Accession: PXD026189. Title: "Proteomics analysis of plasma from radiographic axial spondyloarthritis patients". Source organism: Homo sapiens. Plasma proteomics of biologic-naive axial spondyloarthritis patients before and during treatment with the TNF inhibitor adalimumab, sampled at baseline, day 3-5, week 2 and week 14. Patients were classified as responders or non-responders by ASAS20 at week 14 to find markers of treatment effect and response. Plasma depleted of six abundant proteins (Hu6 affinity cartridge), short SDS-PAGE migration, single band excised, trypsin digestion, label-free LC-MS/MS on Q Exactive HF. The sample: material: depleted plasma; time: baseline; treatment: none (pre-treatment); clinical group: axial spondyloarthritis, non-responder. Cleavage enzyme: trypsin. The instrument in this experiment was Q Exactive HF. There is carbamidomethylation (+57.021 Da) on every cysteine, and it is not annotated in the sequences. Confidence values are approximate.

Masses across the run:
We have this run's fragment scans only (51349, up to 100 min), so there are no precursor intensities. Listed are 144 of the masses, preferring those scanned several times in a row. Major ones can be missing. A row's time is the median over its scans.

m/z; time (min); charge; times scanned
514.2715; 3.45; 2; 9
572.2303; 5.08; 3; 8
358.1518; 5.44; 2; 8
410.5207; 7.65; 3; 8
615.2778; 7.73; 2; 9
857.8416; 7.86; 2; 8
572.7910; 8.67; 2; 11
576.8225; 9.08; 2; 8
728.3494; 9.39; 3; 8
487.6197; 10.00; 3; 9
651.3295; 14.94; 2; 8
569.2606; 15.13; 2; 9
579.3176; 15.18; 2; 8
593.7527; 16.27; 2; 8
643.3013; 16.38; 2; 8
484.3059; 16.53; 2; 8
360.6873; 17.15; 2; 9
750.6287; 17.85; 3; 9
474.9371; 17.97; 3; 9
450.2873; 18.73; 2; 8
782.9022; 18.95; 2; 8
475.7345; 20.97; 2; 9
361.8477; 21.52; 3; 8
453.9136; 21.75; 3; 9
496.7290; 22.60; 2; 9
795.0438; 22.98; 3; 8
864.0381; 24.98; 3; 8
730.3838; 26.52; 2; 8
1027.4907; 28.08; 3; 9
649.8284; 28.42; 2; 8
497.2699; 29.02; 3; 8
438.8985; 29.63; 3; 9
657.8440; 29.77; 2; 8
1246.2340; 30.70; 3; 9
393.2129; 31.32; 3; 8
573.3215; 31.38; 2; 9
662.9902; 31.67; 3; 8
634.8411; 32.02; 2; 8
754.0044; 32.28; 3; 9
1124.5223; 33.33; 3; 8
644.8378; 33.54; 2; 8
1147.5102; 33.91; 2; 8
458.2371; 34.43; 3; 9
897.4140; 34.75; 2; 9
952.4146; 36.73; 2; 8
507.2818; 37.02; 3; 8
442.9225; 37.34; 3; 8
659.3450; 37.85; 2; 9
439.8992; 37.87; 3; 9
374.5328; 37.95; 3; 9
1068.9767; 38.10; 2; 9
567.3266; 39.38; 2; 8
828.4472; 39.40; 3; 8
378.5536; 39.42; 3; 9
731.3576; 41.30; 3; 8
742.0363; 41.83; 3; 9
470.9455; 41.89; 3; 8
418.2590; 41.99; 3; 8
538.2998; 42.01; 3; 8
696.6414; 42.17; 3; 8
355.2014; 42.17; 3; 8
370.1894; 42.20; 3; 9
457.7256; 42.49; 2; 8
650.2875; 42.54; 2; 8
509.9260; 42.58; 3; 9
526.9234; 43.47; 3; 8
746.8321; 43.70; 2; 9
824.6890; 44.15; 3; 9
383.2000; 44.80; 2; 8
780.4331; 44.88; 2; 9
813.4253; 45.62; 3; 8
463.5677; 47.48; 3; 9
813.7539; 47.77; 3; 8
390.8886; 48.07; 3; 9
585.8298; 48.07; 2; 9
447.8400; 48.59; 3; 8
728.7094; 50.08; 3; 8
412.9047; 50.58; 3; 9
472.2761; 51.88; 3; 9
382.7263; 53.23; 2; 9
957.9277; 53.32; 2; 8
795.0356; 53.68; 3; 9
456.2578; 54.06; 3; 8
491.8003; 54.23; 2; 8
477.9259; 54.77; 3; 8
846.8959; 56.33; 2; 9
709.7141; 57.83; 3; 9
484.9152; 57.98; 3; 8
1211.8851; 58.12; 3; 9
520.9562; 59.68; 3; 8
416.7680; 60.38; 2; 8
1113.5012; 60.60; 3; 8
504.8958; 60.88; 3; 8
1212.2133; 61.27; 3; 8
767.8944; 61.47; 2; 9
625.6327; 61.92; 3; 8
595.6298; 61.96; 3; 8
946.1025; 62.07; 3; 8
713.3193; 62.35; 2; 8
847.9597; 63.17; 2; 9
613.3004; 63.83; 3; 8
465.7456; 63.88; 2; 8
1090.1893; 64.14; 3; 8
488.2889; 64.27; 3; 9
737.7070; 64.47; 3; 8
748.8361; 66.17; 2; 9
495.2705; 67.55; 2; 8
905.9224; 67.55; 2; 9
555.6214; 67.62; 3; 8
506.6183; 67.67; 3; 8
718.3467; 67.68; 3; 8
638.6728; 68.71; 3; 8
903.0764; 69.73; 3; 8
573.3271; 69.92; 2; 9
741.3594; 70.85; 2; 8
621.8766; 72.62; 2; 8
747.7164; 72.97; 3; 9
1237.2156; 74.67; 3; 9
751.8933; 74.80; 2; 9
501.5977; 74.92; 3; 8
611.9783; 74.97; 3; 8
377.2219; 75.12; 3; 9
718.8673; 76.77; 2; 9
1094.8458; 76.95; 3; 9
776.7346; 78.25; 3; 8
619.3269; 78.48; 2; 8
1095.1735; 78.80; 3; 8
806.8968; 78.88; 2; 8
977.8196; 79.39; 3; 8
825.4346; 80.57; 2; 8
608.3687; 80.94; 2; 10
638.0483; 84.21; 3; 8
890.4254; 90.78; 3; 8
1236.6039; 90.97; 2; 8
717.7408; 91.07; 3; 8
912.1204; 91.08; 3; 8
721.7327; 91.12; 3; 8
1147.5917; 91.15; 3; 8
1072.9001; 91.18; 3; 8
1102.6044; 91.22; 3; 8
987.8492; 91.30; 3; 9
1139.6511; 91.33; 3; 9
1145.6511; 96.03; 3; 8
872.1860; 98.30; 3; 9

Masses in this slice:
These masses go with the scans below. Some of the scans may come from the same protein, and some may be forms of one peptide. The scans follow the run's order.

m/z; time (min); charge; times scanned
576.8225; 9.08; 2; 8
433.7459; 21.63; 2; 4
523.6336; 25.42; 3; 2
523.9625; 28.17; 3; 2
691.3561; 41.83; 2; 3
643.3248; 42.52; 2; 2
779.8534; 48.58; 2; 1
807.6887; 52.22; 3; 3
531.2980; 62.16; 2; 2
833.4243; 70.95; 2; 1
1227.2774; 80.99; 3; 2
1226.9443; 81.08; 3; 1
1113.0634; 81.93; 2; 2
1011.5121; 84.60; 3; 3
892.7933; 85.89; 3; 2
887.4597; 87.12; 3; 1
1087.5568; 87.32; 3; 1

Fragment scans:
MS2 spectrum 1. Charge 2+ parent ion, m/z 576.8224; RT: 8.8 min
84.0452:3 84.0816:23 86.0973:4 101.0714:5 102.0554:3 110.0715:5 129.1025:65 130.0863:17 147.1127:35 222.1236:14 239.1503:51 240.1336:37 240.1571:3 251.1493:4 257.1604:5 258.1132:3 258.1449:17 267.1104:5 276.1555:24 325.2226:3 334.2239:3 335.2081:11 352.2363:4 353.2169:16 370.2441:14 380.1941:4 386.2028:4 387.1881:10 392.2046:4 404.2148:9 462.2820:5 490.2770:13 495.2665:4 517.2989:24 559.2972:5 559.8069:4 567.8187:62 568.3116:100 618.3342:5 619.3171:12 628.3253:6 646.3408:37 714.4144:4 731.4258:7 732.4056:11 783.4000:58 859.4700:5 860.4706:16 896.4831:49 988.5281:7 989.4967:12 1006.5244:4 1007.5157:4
Assignment: QKLHELQEK, almost certain
Interpreted peaks: y1 147.11; y2 276.16; y3 404.21; y4 517.30; y5 646.34; y6 783.40; y6^2 392.20; y7 896.48; b2 257.16; b3 370.24; b8 1006.52; y1-H2O 129.10; y1-NH3 130.09; y2-H2O 258.14; y3-H2O 386.20; y3-NH3 387.19; y5-H2O 628.33; b2-H2O 239.15; b2-NH3 240.13; b3-H2O 352.24; b3-NH3 353.22; b4-NH3 490.28; b5-H2O 618.33; b5-NH3 619.32; b6-H2O 731.43; b6-NH3 732.41; b7-H2O 859.47; b7-NH3 860.47; b8-H2O 988.53; b8-NH3 989.50; a1 101.07; precursor-H2O^2 567.82; precursor-NH3^2 568.31; int. LH 251.15; int. HE 267.11; int. LHE 380.19; imm(E-H2O) 84.05; imm(K-NH3) 84.08; imm(L/I) 86.10; imm(E) 102.06; imm(H) 110.07

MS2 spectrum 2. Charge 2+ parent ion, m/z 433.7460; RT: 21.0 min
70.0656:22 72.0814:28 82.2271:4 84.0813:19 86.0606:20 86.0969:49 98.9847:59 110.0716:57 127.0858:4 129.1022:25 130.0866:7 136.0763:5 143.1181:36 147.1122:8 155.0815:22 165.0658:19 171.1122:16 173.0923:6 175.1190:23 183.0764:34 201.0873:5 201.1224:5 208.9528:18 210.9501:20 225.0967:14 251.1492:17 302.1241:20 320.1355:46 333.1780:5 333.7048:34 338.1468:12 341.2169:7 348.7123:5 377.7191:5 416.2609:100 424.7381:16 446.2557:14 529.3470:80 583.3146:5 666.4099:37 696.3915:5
Assignment: EAHLIQR, highly likely
Interpreted peaks: y1 175.12; y3 416.26; y4 529.35; y5 666.41; y5^2 333.70; b2 201.09; b3 338.15; b2-H2O 183.08; b3-H2O 320.14; a2 173.09; precursor-H2O^2 424.74; int. HL 251.15; imm(L/I) 86.10; imm(H) 110.07

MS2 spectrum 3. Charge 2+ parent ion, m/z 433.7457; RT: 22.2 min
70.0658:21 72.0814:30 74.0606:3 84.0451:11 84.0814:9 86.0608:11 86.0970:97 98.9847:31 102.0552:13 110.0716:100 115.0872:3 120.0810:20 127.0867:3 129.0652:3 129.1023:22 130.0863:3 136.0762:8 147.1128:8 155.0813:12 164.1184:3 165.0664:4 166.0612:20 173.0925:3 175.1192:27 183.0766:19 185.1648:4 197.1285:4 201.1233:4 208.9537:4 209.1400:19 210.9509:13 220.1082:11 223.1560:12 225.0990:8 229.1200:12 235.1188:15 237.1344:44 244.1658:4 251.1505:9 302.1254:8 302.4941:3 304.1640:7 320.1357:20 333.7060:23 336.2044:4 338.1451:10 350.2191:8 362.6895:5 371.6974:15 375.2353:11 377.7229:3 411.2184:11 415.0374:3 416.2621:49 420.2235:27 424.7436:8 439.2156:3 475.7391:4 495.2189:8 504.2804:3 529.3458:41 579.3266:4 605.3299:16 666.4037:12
The same precursor as scan 2. Recurring here: scan 2's b3, y1, y3, y4, y5 and y5^2.
Assignment: EAHLIQR, highly likely
Interpreted peaks: y1 175.12; y3 416.26; y4 529.35; y5 666.40; y5^2 333.71; b3 338.15; b2-H2O 183.08; b3-H2O 320.14; a1 102.06; a2 173.09; precursor-H2O^2 424.74; int. HL-CO 223.16; int. HL 251.15; imm(E-H2O) 84.05; imm(L/I) 86.10; imm(H) 110.07

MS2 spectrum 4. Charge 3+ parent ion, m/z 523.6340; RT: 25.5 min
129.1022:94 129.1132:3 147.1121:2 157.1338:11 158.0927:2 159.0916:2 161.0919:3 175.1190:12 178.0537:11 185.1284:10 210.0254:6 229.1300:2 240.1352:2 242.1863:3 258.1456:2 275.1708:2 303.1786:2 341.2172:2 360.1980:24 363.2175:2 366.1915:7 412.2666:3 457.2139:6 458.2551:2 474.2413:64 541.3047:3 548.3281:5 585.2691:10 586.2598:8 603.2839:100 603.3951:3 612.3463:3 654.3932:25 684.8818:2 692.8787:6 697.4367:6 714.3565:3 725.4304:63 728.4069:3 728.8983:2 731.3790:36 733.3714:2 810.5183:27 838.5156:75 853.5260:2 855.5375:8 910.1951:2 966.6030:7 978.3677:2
Assignment: LAARLEALKENGGAR, almost certain
Interpreted peaks: y1 175.12; y3 303.18; y4 360.20; y5 474.24; y6 603.28; y7 731.38; y7^2 366.19; y9^2 458.26; y13^2 692.88; y14^2 728.41; b2 185.13; b4 412.27; b6 654.39; b7 725.43; b7^2 363.22; b8 838.52; b9 966.60; b10^2 548.33; y1-NH3 158.09; y2-NH3 229.13; y5-NH3 457.21; y6-H2O 585.27; y6-NH3 586.26; y7-NH3 714.36; a2 157.13; a7 697.44; a8 810.52; int. KE-H2O 240.14; int. LK 242.19; int. KE 258.15; imm(R) 129.11

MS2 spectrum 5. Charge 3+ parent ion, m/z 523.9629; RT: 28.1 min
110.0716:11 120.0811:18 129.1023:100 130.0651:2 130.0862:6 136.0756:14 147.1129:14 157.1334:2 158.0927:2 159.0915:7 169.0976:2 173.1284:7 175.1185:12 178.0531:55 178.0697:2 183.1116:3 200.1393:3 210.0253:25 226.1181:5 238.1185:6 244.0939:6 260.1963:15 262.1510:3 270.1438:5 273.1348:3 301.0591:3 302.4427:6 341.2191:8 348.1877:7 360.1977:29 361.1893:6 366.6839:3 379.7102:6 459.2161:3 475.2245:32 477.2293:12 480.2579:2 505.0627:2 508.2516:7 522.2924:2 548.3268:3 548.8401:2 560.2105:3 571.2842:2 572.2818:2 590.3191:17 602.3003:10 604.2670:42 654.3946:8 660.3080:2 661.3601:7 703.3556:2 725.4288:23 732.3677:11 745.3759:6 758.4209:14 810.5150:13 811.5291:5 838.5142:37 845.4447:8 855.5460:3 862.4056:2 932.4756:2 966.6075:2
Against scan 4, this peptide measures about 0.99 Da heavier. The peaks in common include that scan's b6, b7, b8, b9, b10^2, y1 and y4. Shifted by that mass, divided by the ion's charge: scan 4's y5 to 475.22, y6 to 604.27, y7 to 732.37, y7^2 to 366.68.
Assignment: LAARLEALKEN(deam)GGAR, almost certain
Interpreted peaks: y1 175.12; y4 360.20; y5 475.22; y5^2 238.12; y6 604.27; y7 732.37; y7^2 366.68; y8 845.44; b6 654.39; b7 725.43; b8 838.51; b9 966.61; b10^2 548.33; y1-NH3 158.09; a2 157.13; a8 810.52

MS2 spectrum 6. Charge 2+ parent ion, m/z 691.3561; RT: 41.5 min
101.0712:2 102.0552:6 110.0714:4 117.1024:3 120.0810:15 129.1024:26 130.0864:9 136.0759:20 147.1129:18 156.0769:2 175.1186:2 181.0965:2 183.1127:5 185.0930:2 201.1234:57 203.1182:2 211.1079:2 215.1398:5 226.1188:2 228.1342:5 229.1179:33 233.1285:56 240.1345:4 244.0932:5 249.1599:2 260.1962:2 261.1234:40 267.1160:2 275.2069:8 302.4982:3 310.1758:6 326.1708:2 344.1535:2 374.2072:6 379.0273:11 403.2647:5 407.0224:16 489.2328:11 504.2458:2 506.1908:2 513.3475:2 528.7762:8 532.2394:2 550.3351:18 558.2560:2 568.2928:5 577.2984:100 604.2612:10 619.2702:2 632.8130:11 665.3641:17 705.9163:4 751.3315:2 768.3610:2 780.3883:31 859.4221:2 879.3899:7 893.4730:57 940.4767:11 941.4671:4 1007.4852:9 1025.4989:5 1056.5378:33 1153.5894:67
Assignment: VQ(deam)PYLDDFQKK, almost certain
Interpreted peaks: y1 147.11; y2 275.21; y3 403.26; y4 550.34; y5 665.36; y6 780.39; y7 893.47; y8 1056.54; y8^2 528.78; y9 1153.59; y9^2 577.30; b2 229.12; b3 326.17; b4 489.23; y1-H2O 129.10; y1-NH3 130.09; y9-H2O^2 568.29; y10-H2O^2 632.81; b2-H2O 211.11; a2 201.12; int. PY-CO 233.13; int. PY 261.12; int. PYL 374.21; int. DDFQ 506.19; int. PYLDD 604.26; int. PYLDDF 751.33; imm(Q) 101.07; imm(F) 120.08; imm(Y) 136.08

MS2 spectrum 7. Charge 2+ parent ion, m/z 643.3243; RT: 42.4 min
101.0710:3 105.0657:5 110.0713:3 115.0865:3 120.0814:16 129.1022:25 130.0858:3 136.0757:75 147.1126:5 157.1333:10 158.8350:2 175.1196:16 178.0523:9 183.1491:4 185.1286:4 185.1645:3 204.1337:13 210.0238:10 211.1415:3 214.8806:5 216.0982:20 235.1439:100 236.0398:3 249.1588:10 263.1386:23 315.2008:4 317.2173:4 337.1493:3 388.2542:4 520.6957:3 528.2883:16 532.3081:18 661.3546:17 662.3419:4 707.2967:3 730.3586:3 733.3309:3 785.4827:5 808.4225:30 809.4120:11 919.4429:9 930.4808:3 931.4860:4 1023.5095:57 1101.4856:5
Assignment: YVSQFEGSALGK, almost certain
Interpreted peaks: y1 147.11; y2 204.13; y3 317.22; y4 388.25; y6 532.31; y7 661.35; y8 808.42; y10 1023.51; b2 263.14; y1-H2O 129.10; y1-NH3 130.09; y9-NH3 919.44; a2 235.14; int. AL-CO 157.13; int. AL 185.13; int. SQ 216.10; imm(Q) 101.07; imm(F) 120.08; imm(Y) 136.08

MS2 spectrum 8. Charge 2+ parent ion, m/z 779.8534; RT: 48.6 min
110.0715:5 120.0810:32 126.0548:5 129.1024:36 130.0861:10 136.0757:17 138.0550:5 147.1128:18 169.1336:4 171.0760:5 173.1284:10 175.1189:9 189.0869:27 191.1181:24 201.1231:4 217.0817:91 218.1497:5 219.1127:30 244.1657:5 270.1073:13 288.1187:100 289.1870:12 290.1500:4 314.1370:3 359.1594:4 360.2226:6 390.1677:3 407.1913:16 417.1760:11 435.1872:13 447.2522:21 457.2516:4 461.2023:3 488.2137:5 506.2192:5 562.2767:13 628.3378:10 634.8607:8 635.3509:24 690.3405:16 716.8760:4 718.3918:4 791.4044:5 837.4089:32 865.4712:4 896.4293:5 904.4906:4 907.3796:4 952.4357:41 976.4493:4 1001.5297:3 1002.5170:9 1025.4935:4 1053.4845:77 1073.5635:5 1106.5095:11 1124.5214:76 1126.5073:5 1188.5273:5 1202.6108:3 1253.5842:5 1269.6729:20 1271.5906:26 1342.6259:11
Assignment: SEAFATDFQDSAAAK, almost certain
Interpreted peaks: y1 147.11; y2 218.15; y3 289.19; y4 360.22; y5 447.25; y6 562.28; y7 690.34; y8 837.41; y9 952.44; y10 1053.48; y11 1124.52; y12 1271.59; y13 1342.63; b2 217.08; b3 288.12; b4 435.19; b5 506.22; y1-H2O 129.10; y1-NH3 130.09; y2-NH3 201.12; y11-H2O 1106.51; y12-H2O 1253.58; b3-H2O 270.11; b4-H2O 417.18; b5-H2O 488.21; a2 189.09; a4 407.19; int. AF-CO 191.12; int. AF 219.11; int. AFA 290.15; imm(F) 120.08

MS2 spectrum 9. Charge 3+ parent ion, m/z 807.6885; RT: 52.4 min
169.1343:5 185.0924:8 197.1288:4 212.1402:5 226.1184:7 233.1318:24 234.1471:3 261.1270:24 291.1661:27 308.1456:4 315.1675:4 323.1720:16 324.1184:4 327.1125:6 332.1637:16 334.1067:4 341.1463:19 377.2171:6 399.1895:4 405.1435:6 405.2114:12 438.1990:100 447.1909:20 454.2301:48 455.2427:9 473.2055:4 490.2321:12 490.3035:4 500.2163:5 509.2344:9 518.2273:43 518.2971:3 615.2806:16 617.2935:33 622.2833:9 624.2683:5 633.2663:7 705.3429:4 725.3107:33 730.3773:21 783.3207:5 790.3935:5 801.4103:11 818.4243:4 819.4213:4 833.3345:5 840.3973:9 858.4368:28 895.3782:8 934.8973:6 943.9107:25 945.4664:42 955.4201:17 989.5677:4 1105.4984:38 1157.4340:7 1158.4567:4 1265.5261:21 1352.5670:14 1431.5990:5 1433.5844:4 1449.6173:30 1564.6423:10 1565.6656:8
Assignment: HGSGSGQSSSYGPYRSGSGWSSSR selected as M+3, about even
Interpreted peaks: y5 622.28; y11^2 615.28; b14 1352.57; y9-NH3^2 447.19

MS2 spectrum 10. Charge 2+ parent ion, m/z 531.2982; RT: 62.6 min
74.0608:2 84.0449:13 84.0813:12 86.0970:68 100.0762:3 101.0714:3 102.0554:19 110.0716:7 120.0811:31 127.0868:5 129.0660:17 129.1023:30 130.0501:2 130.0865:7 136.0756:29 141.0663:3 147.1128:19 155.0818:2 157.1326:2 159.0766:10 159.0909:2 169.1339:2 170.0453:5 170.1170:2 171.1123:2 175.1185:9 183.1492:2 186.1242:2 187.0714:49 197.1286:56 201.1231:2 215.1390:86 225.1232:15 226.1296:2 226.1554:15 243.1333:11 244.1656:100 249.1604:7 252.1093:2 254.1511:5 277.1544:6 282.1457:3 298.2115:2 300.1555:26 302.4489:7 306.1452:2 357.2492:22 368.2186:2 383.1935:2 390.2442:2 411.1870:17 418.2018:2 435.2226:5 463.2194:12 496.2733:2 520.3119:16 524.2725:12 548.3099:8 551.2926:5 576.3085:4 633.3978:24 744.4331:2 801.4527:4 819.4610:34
Assignment: EIGELYLPK, almost certain
Interpreted peaks: y1 147.11; y2 244.17; y3 357.25; y4 520.31; y5 633.40; y7 819.46; b2 243.13; b3 300.16; y1-H2O 129.10; y1-NH3 130.09; y2-H2O 226.16; y6-H2O 744.43; y7-H2O 801.45; b2-H2O 225.12; b3-H2O 282.15; b4-H2O 411.19; b5-H2O 524.27; a1 102.06; a2 215.14; int. GE-CO 159.08; int. IG 171.11; int. GE 187.07; int. LY-CO 249.16; int. LY 277.15; int. GELY 463.22; imm(E-H2O) 84.04; imm(K-NH3) 84.08; imm(L/I) 86.10; imm(Y) 136.08

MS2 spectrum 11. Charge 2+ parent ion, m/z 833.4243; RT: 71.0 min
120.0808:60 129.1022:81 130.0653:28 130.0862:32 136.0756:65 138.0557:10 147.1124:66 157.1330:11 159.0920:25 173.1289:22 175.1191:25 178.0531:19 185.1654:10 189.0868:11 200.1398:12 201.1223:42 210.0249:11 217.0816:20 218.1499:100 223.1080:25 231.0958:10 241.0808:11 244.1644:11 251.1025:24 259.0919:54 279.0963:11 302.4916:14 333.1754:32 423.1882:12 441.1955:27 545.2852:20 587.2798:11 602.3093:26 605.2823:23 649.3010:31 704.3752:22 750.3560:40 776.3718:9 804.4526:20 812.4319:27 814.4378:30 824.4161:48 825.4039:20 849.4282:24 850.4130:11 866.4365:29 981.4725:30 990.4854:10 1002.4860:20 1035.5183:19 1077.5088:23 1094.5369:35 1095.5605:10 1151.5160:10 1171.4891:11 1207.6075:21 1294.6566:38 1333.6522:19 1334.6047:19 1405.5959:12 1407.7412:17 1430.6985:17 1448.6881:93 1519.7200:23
Assignment: EQ(deam)LSLLDRFTEDAK, almost certain
Interpreted peaks: y1 147.11; y2 218.15; y3 333.18; y7 866.44; y9 1094.54; y11 1294.66; y12 1407.74; y12^2 704.38; b2 259.09; b11 1333.65; b12 1448.69; b13 1519.72; y1-H2O 129.10; y1-NH3 130.09; y2-H2O 200.14; y2-NH3 201.12; y9-NH3 1077.51; b2-H2O 241.08; b4-H2O 441.20; a2 231.10; precursor-H2O^2 824.42; imm(F) 120.08

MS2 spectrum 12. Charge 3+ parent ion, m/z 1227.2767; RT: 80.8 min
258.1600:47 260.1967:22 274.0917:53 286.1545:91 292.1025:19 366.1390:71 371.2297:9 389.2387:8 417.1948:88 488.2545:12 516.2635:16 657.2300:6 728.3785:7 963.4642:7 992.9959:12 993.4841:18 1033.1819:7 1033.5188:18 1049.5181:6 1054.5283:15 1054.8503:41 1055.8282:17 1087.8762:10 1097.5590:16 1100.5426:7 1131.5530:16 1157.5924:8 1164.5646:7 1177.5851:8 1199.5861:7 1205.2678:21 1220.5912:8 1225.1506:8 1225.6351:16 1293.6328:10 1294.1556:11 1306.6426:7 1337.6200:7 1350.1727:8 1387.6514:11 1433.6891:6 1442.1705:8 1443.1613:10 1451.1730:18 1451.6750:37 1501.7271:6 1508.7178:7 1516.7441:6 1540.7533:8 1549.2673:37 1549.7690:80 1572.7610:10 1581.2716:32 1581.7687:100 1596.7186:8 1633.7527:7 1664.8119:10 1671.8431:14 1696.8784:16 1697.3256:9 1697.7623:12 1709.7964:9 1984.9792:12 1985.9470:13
Assignment: WVMVPM(ox)MSLHHLTIPYFRDEELSCTVVELK selected as M+3, about even; WVMVPMM(ox)SLHHLTIPYFRDEELSCTVVELK selected as M+3, about even
Positional isomers that this scan does not fully resolve.
Interpreted peaks (first sequence): y2 260.20; y3 389.24; y11 1306.64; y16 1984.98; y16^2 993.00; y17^2 1049.52; y21^2 1293.63; y22^2 1350.17; y26^2 1581.27; b2 286.15; b3 417.19; b4 516.26; y3-H2O 371.23; y26-CH4SO^2 1549.27; y26-NH3^2 1572.76; b10-CH4SO 1164.56; b19-NH3^2 1177.59; a2 258.16; precursor-NH3^3 1220.59; y26-CH4SO^2+i 1549.77; y26^2+i 1581.77

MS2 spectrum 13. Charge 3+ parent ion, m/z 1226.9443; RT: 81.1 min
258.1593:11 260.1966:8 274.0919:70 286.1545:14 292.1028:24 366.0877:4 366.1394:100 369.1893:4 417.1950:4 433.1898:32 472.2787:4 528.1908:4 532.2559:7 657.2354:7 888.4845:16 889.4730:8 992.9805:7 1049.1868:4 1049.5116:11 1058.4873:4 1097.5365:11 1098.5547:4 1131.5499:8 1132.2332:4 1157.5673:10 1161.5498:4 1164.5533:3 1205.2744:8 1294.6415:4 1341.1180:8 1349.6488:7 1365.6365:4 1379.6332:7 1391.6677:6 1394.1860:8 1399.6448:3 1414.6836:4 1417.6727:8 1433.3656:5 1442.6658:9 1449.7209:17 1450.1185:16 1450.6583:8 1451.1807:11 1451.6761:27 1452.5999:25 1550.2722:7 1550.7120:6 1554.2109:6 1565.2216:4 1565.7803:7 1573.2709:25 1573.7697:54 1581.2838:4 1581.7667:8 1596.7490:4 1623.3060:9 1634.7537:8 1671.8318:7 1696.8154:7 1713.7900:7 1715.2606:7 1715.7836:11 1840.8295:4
Assignment: WVM(ox)VPMMSLHHLTIPYFRDEELSCTVVELK selected as M+2, about even
Interpreted peaks: y2 260.20; y16^2 992.98; y17^2 1049.51; y26^2 1573.27; b2 286.15; b3 433.19; b4 532.26; b11 1365.64; b3-CH4SO 369.19; a2 258.16; y26^2+i 1573.77

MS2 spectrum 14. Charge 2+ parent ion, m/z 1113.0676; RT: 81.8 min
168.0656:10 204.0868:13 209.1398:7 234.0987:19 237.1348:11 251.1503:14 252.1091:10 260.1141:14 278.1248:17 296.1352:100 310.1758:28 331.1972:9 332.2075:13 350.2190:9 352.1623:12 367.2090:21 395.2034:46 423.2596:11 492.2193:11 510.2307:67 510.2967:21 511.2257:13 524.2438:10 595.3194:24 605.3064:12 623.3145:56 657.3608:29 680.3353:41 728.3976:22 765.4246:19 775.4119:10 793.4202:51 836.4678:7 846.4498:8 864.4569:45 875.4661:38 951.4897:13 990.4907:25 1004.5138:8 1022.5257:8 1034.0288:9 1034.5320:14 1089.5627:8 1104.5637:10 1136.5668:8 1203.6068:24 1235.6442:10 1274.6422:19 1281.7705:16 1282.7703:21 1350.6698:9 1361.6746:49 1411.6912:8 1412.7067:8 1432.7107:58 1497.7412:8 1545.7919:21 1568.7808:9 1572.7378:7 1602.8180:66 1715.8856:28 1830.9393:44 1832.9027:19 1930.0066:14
Assignment: GTHVDLGLASANVDFAFSLYK, almost certain
Interpreted peaks: y2 310.18; y3 423.26; y4 510.30; y5 657.36; y6 728.40; y7 875.47; y8 990.49; y9 1089.56; y10 1203.61; y11 1274.64; y12 1361.67; y13 1432.71; y14 1545.79; y15 1602.82; y16 1715.89; y17 1830.94; y18 1930.01; y19^2 1034.03; b3 296.14; b4 395.20; b5 510.23; b6 623.31; b7 680.34; b8 793.42; b9 864.46; b10 951.49; b11 1022.53; b12 1136.57; b13 1235.64; b14 1350.67; b15 1497.74; b16 1568.78; b3-H2O 278.12; b5-H2O 492.22; b6-H2O 605.31; b8-H2O 775.41; b9-H2O 846.45; b11-H2O 1004.51; a4 367.21; a6 595.32; a8 765.42; a9 836.47; int. HV-CO 209.14; int. HV 237.13; int. HVD 352.16; y19^2+i 1034.53

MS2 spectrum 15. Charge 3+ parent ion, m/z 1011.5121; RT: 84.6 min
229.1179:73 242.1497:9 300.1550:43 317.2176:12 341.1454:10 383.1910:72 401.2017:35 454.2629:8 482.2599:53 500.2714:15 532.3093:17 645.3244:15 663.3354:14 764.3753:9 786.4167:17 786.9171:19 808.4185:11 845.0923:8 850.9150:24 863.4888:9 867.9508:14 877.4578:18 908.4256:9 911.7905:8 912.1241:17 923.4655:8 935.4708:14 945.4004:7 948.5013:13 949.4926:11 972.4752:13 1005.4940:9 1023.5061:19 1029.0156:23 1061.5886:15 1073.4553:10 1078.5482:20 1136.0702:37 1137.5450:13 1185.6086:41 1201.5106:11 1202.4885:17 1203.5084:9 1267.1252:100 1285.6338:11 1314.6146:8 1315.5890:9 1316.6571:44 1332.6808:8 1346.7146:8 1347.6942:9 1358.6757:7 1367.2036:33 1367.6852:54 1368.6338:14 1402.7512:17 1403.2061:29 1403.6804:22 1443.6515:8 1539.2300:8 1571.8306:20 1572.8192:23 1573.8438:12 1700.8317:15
Against scan 7, this peptide measures about 1746.88 Da heavier. Shared peaks include scan 7's y3, y6, y8 and y10.
Assignment: DLATVYVDVLKDSGRDYVSQFEGSALGK, almost certain
Interpreted peaks: y3 317.22; y6 532.31; y8 808.42; y10 1023.51; y12 1285.63; y16 1700.83; y16^2 850.92; y17^2 908.43; y18^2 972.48; y19^2 1029.02; y20^2 1078.55; y21^2 1136.07; y22^2 1185.61; y23^2 1267.13; y24^2 1316.66; y25^2 1367.20; y25^3 911.79; y26^3 935.47; b2 229.12; b3 300.16; b4 401.20; b5 500.27; b6 663.34; b25^2 1358.68; b4-H2O 383.19; b5-H2O 482.26; b6-H2O 645.32; b24-NH3^2 1314.61; int. ALG 242.15; y25^3+i 912.12

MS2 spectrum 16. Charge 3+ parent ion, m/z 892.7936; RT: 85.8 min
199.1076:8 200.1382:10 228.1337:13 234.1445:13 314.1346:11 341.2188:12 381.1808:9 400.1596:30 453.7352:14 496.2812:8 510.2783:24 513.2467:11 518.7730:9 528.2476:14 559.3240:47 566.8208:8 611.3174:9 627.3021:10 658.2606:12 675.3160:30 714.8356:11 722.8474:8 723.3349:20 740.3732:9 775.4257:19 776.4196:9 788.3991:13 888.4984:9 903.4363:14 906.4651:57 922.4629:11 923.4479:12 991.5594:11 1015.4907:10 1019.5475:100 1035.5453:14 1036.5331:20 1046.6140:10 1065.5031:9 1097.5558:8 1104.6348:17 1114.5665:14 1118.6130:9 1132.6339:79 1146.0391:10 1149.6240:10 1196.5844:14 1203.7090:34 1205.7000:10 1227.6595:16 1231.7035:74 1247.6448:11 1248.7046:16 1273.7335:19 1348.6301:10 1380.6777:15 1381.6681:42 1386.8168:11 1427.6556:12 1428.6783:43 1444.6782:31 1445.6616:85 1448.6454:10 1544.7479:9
Assignment: FNRPFLMIIVPTDTQN(deam)IFFM(ox)SK, highly likely; FNRPFLMIIVPTDTQ(deam)NIFFM(ox)SK, less likely
Positional isomers that this scan does not fully resolve.
Interpreted peaks (first sequence): y2 234.14; y3 381.18; y4 528.25; y5 675.32; y6 788.40; y7 903.44; y12 1445.66; y12^2 723.33; b6 775.43; b7 906.47; b7^2 453.74; b8 1019.55; b8^2 510.28; b9 1132.63; b9^2 566.82; b10 1231.70; y5-CH4SO 611.32; y12-CH4SO 1381.67; y12-H2O 1427.66; a8 991.56; a9 1104.63; a10 1203.71; int. PT 199.11; int. PTD 314.13

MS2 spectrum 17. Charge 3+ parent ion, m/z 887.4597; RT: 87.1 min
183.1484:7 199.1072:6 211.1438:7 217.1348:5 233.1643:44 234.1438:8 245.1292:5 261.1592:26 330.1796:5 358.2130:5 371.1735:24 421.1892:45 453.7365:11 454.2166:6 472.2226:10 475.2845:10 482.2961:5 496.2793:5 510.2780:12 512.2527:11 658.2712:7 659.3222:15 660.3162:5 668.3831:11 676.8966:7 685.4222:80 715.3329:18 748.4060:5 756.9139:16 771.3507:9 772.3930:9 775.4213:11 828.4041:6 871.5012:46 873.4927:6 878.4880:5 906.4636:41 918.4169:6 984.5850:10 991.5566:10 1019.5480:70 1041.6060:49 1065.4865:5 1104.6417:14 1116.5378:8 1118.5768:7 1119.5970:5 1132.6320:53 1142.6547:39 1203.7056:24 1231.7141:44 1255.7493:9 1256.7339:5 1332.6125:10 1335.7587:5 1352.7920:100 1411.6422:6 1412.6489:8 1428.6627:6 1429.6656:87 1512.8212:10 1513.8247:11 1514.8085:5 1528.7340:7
Compared with scan 16, the neutral mass is about 16.00 Da lighter. The peaks in common include that scan's b6, b7, b7^2, b8, b8^2, b9 and y2. Shifted by that mass, divided by the ion's charge: scan 16's y4 to 512.25, y5 to 659.32, y12 to 1429.67, y12^2 to 715.33.
Assignment: FNRPFLMIIVPTDTQ(deam)NIFFMSK, about even; FNRPFLMIIVPTDTQN(deam)IFFMSK, about even
Positional isomers that this scan does not fully resolve.
Interpreted peaks (first sequence): y2 234.14; y4 512.25; y5 659.32; y9 1116.54; y11 1332.61; y12 1429.67; y12^2 715.33; y13 1528.73; b6 775.42; b7 906.46; b7^2 453.74; b8 1019.55; b8^2 510.28; b9 1132.63; y12-H2O 1411.64; y12-NH3 1412.65; a8 991.56; a9 1104.64; int. PFL 358.21; int. PTDTQ(deam)N 658.27

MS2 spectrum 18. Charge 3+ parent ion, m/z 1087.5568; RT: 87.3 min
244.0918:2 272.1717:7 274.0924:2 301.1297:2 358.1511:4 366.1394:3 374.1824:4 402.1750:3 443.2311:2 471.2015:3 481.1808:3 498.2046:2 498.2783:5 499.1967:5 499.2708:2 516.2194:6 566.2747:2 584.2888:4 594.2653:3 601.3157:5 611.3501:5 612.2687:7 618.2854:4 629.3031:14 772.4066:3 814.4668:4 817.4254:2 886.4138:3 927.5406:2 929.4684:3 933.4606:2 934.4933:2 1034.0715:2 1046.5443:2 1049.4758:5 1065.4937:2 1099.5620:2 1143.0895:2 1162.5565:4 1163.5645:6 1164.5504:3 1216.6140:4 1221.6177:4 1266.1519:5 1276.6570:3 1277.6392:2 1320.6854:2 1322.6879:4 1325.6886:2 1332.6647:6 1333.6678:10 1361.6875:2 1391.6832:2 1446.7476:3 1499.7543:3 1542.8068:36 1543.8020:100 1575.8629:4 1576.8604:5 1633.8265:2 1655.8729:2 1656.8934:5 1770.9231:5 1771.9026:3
Assignment: unassigned

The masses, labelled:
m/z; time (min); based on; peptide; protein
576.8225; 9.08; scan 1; QKLHELQEK; APOA1
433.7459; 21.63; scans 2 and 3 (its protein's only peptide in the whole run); EAHLIQR; POLE (rests on one peptide)
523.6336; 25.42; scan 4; LAARLEALKENGGAR; APOA1
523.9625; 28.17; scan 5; LAARLEALKEN(deam)GGAR; APOA1
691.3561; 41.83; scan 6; VQ(deam)PYLDDFQKK; APOA1
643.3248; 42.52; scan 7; YVSQFEGSALGK; APOA1
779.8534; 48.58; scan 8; SEAFATDFQDSAAAK; SERPINA3
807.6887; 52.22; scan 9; HGSGSGQSSSYGPYRSGSGWSSSR selected as M+3 (uncertain); HRNR, a contaminant, if the peptide is right
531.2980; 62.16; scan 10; EIGELYLPK; SERPINA3
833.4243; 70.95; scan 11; EQ(deam)LSLLDRFTEDAK; SERPINA3
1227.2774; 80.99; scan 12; WVMVPM(ox)MSLHHLTIPYFRDEELSCTVVELK selected as M+3 (site uncertain); SERPINA3
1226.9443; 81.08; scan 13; WVM(ox)VPMMSLHHLTIPYFRDEELSCTVVELK selected as M+2 (uncertain); SERPINA3, if the peptide is right
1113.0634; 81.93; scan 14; GTHVDLGLASANVDFAFSLYK; SERPINA3
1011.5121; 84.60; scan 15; DLATVYVDVLKDSGRDYVSQFEGSALGK; APOA1
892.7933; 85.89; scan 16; FNRPFLMIIVPTDTQN(deam)IFFM(ox)SK (site uncertain); SERPINA3
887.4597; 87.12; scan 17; FNRPFLMIIVPTDTQ(deam)NIFFMSK (site uncertain); SERPINA3
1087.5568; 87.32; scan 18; no label; -

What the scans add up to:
- Scans 1, 4, 5, 6, 7 and 15: 5 peptides of Apolipoprotein A-I (APOA1, P02647). These scans cover residues 37-64, 121-131, 156-164 and 198-212 of its 267 residues.
- Scans 8, 10, 11, 12, 14, 16 and 17: 6 peptides of Alpha-1-antichymotrypsin (SERPINA3, P01011). These scans cover residues 42-62, 145-158, 163-177, 238-267, 307-315 and 395-416 of its 423 residues. Scan 13 may belong here too.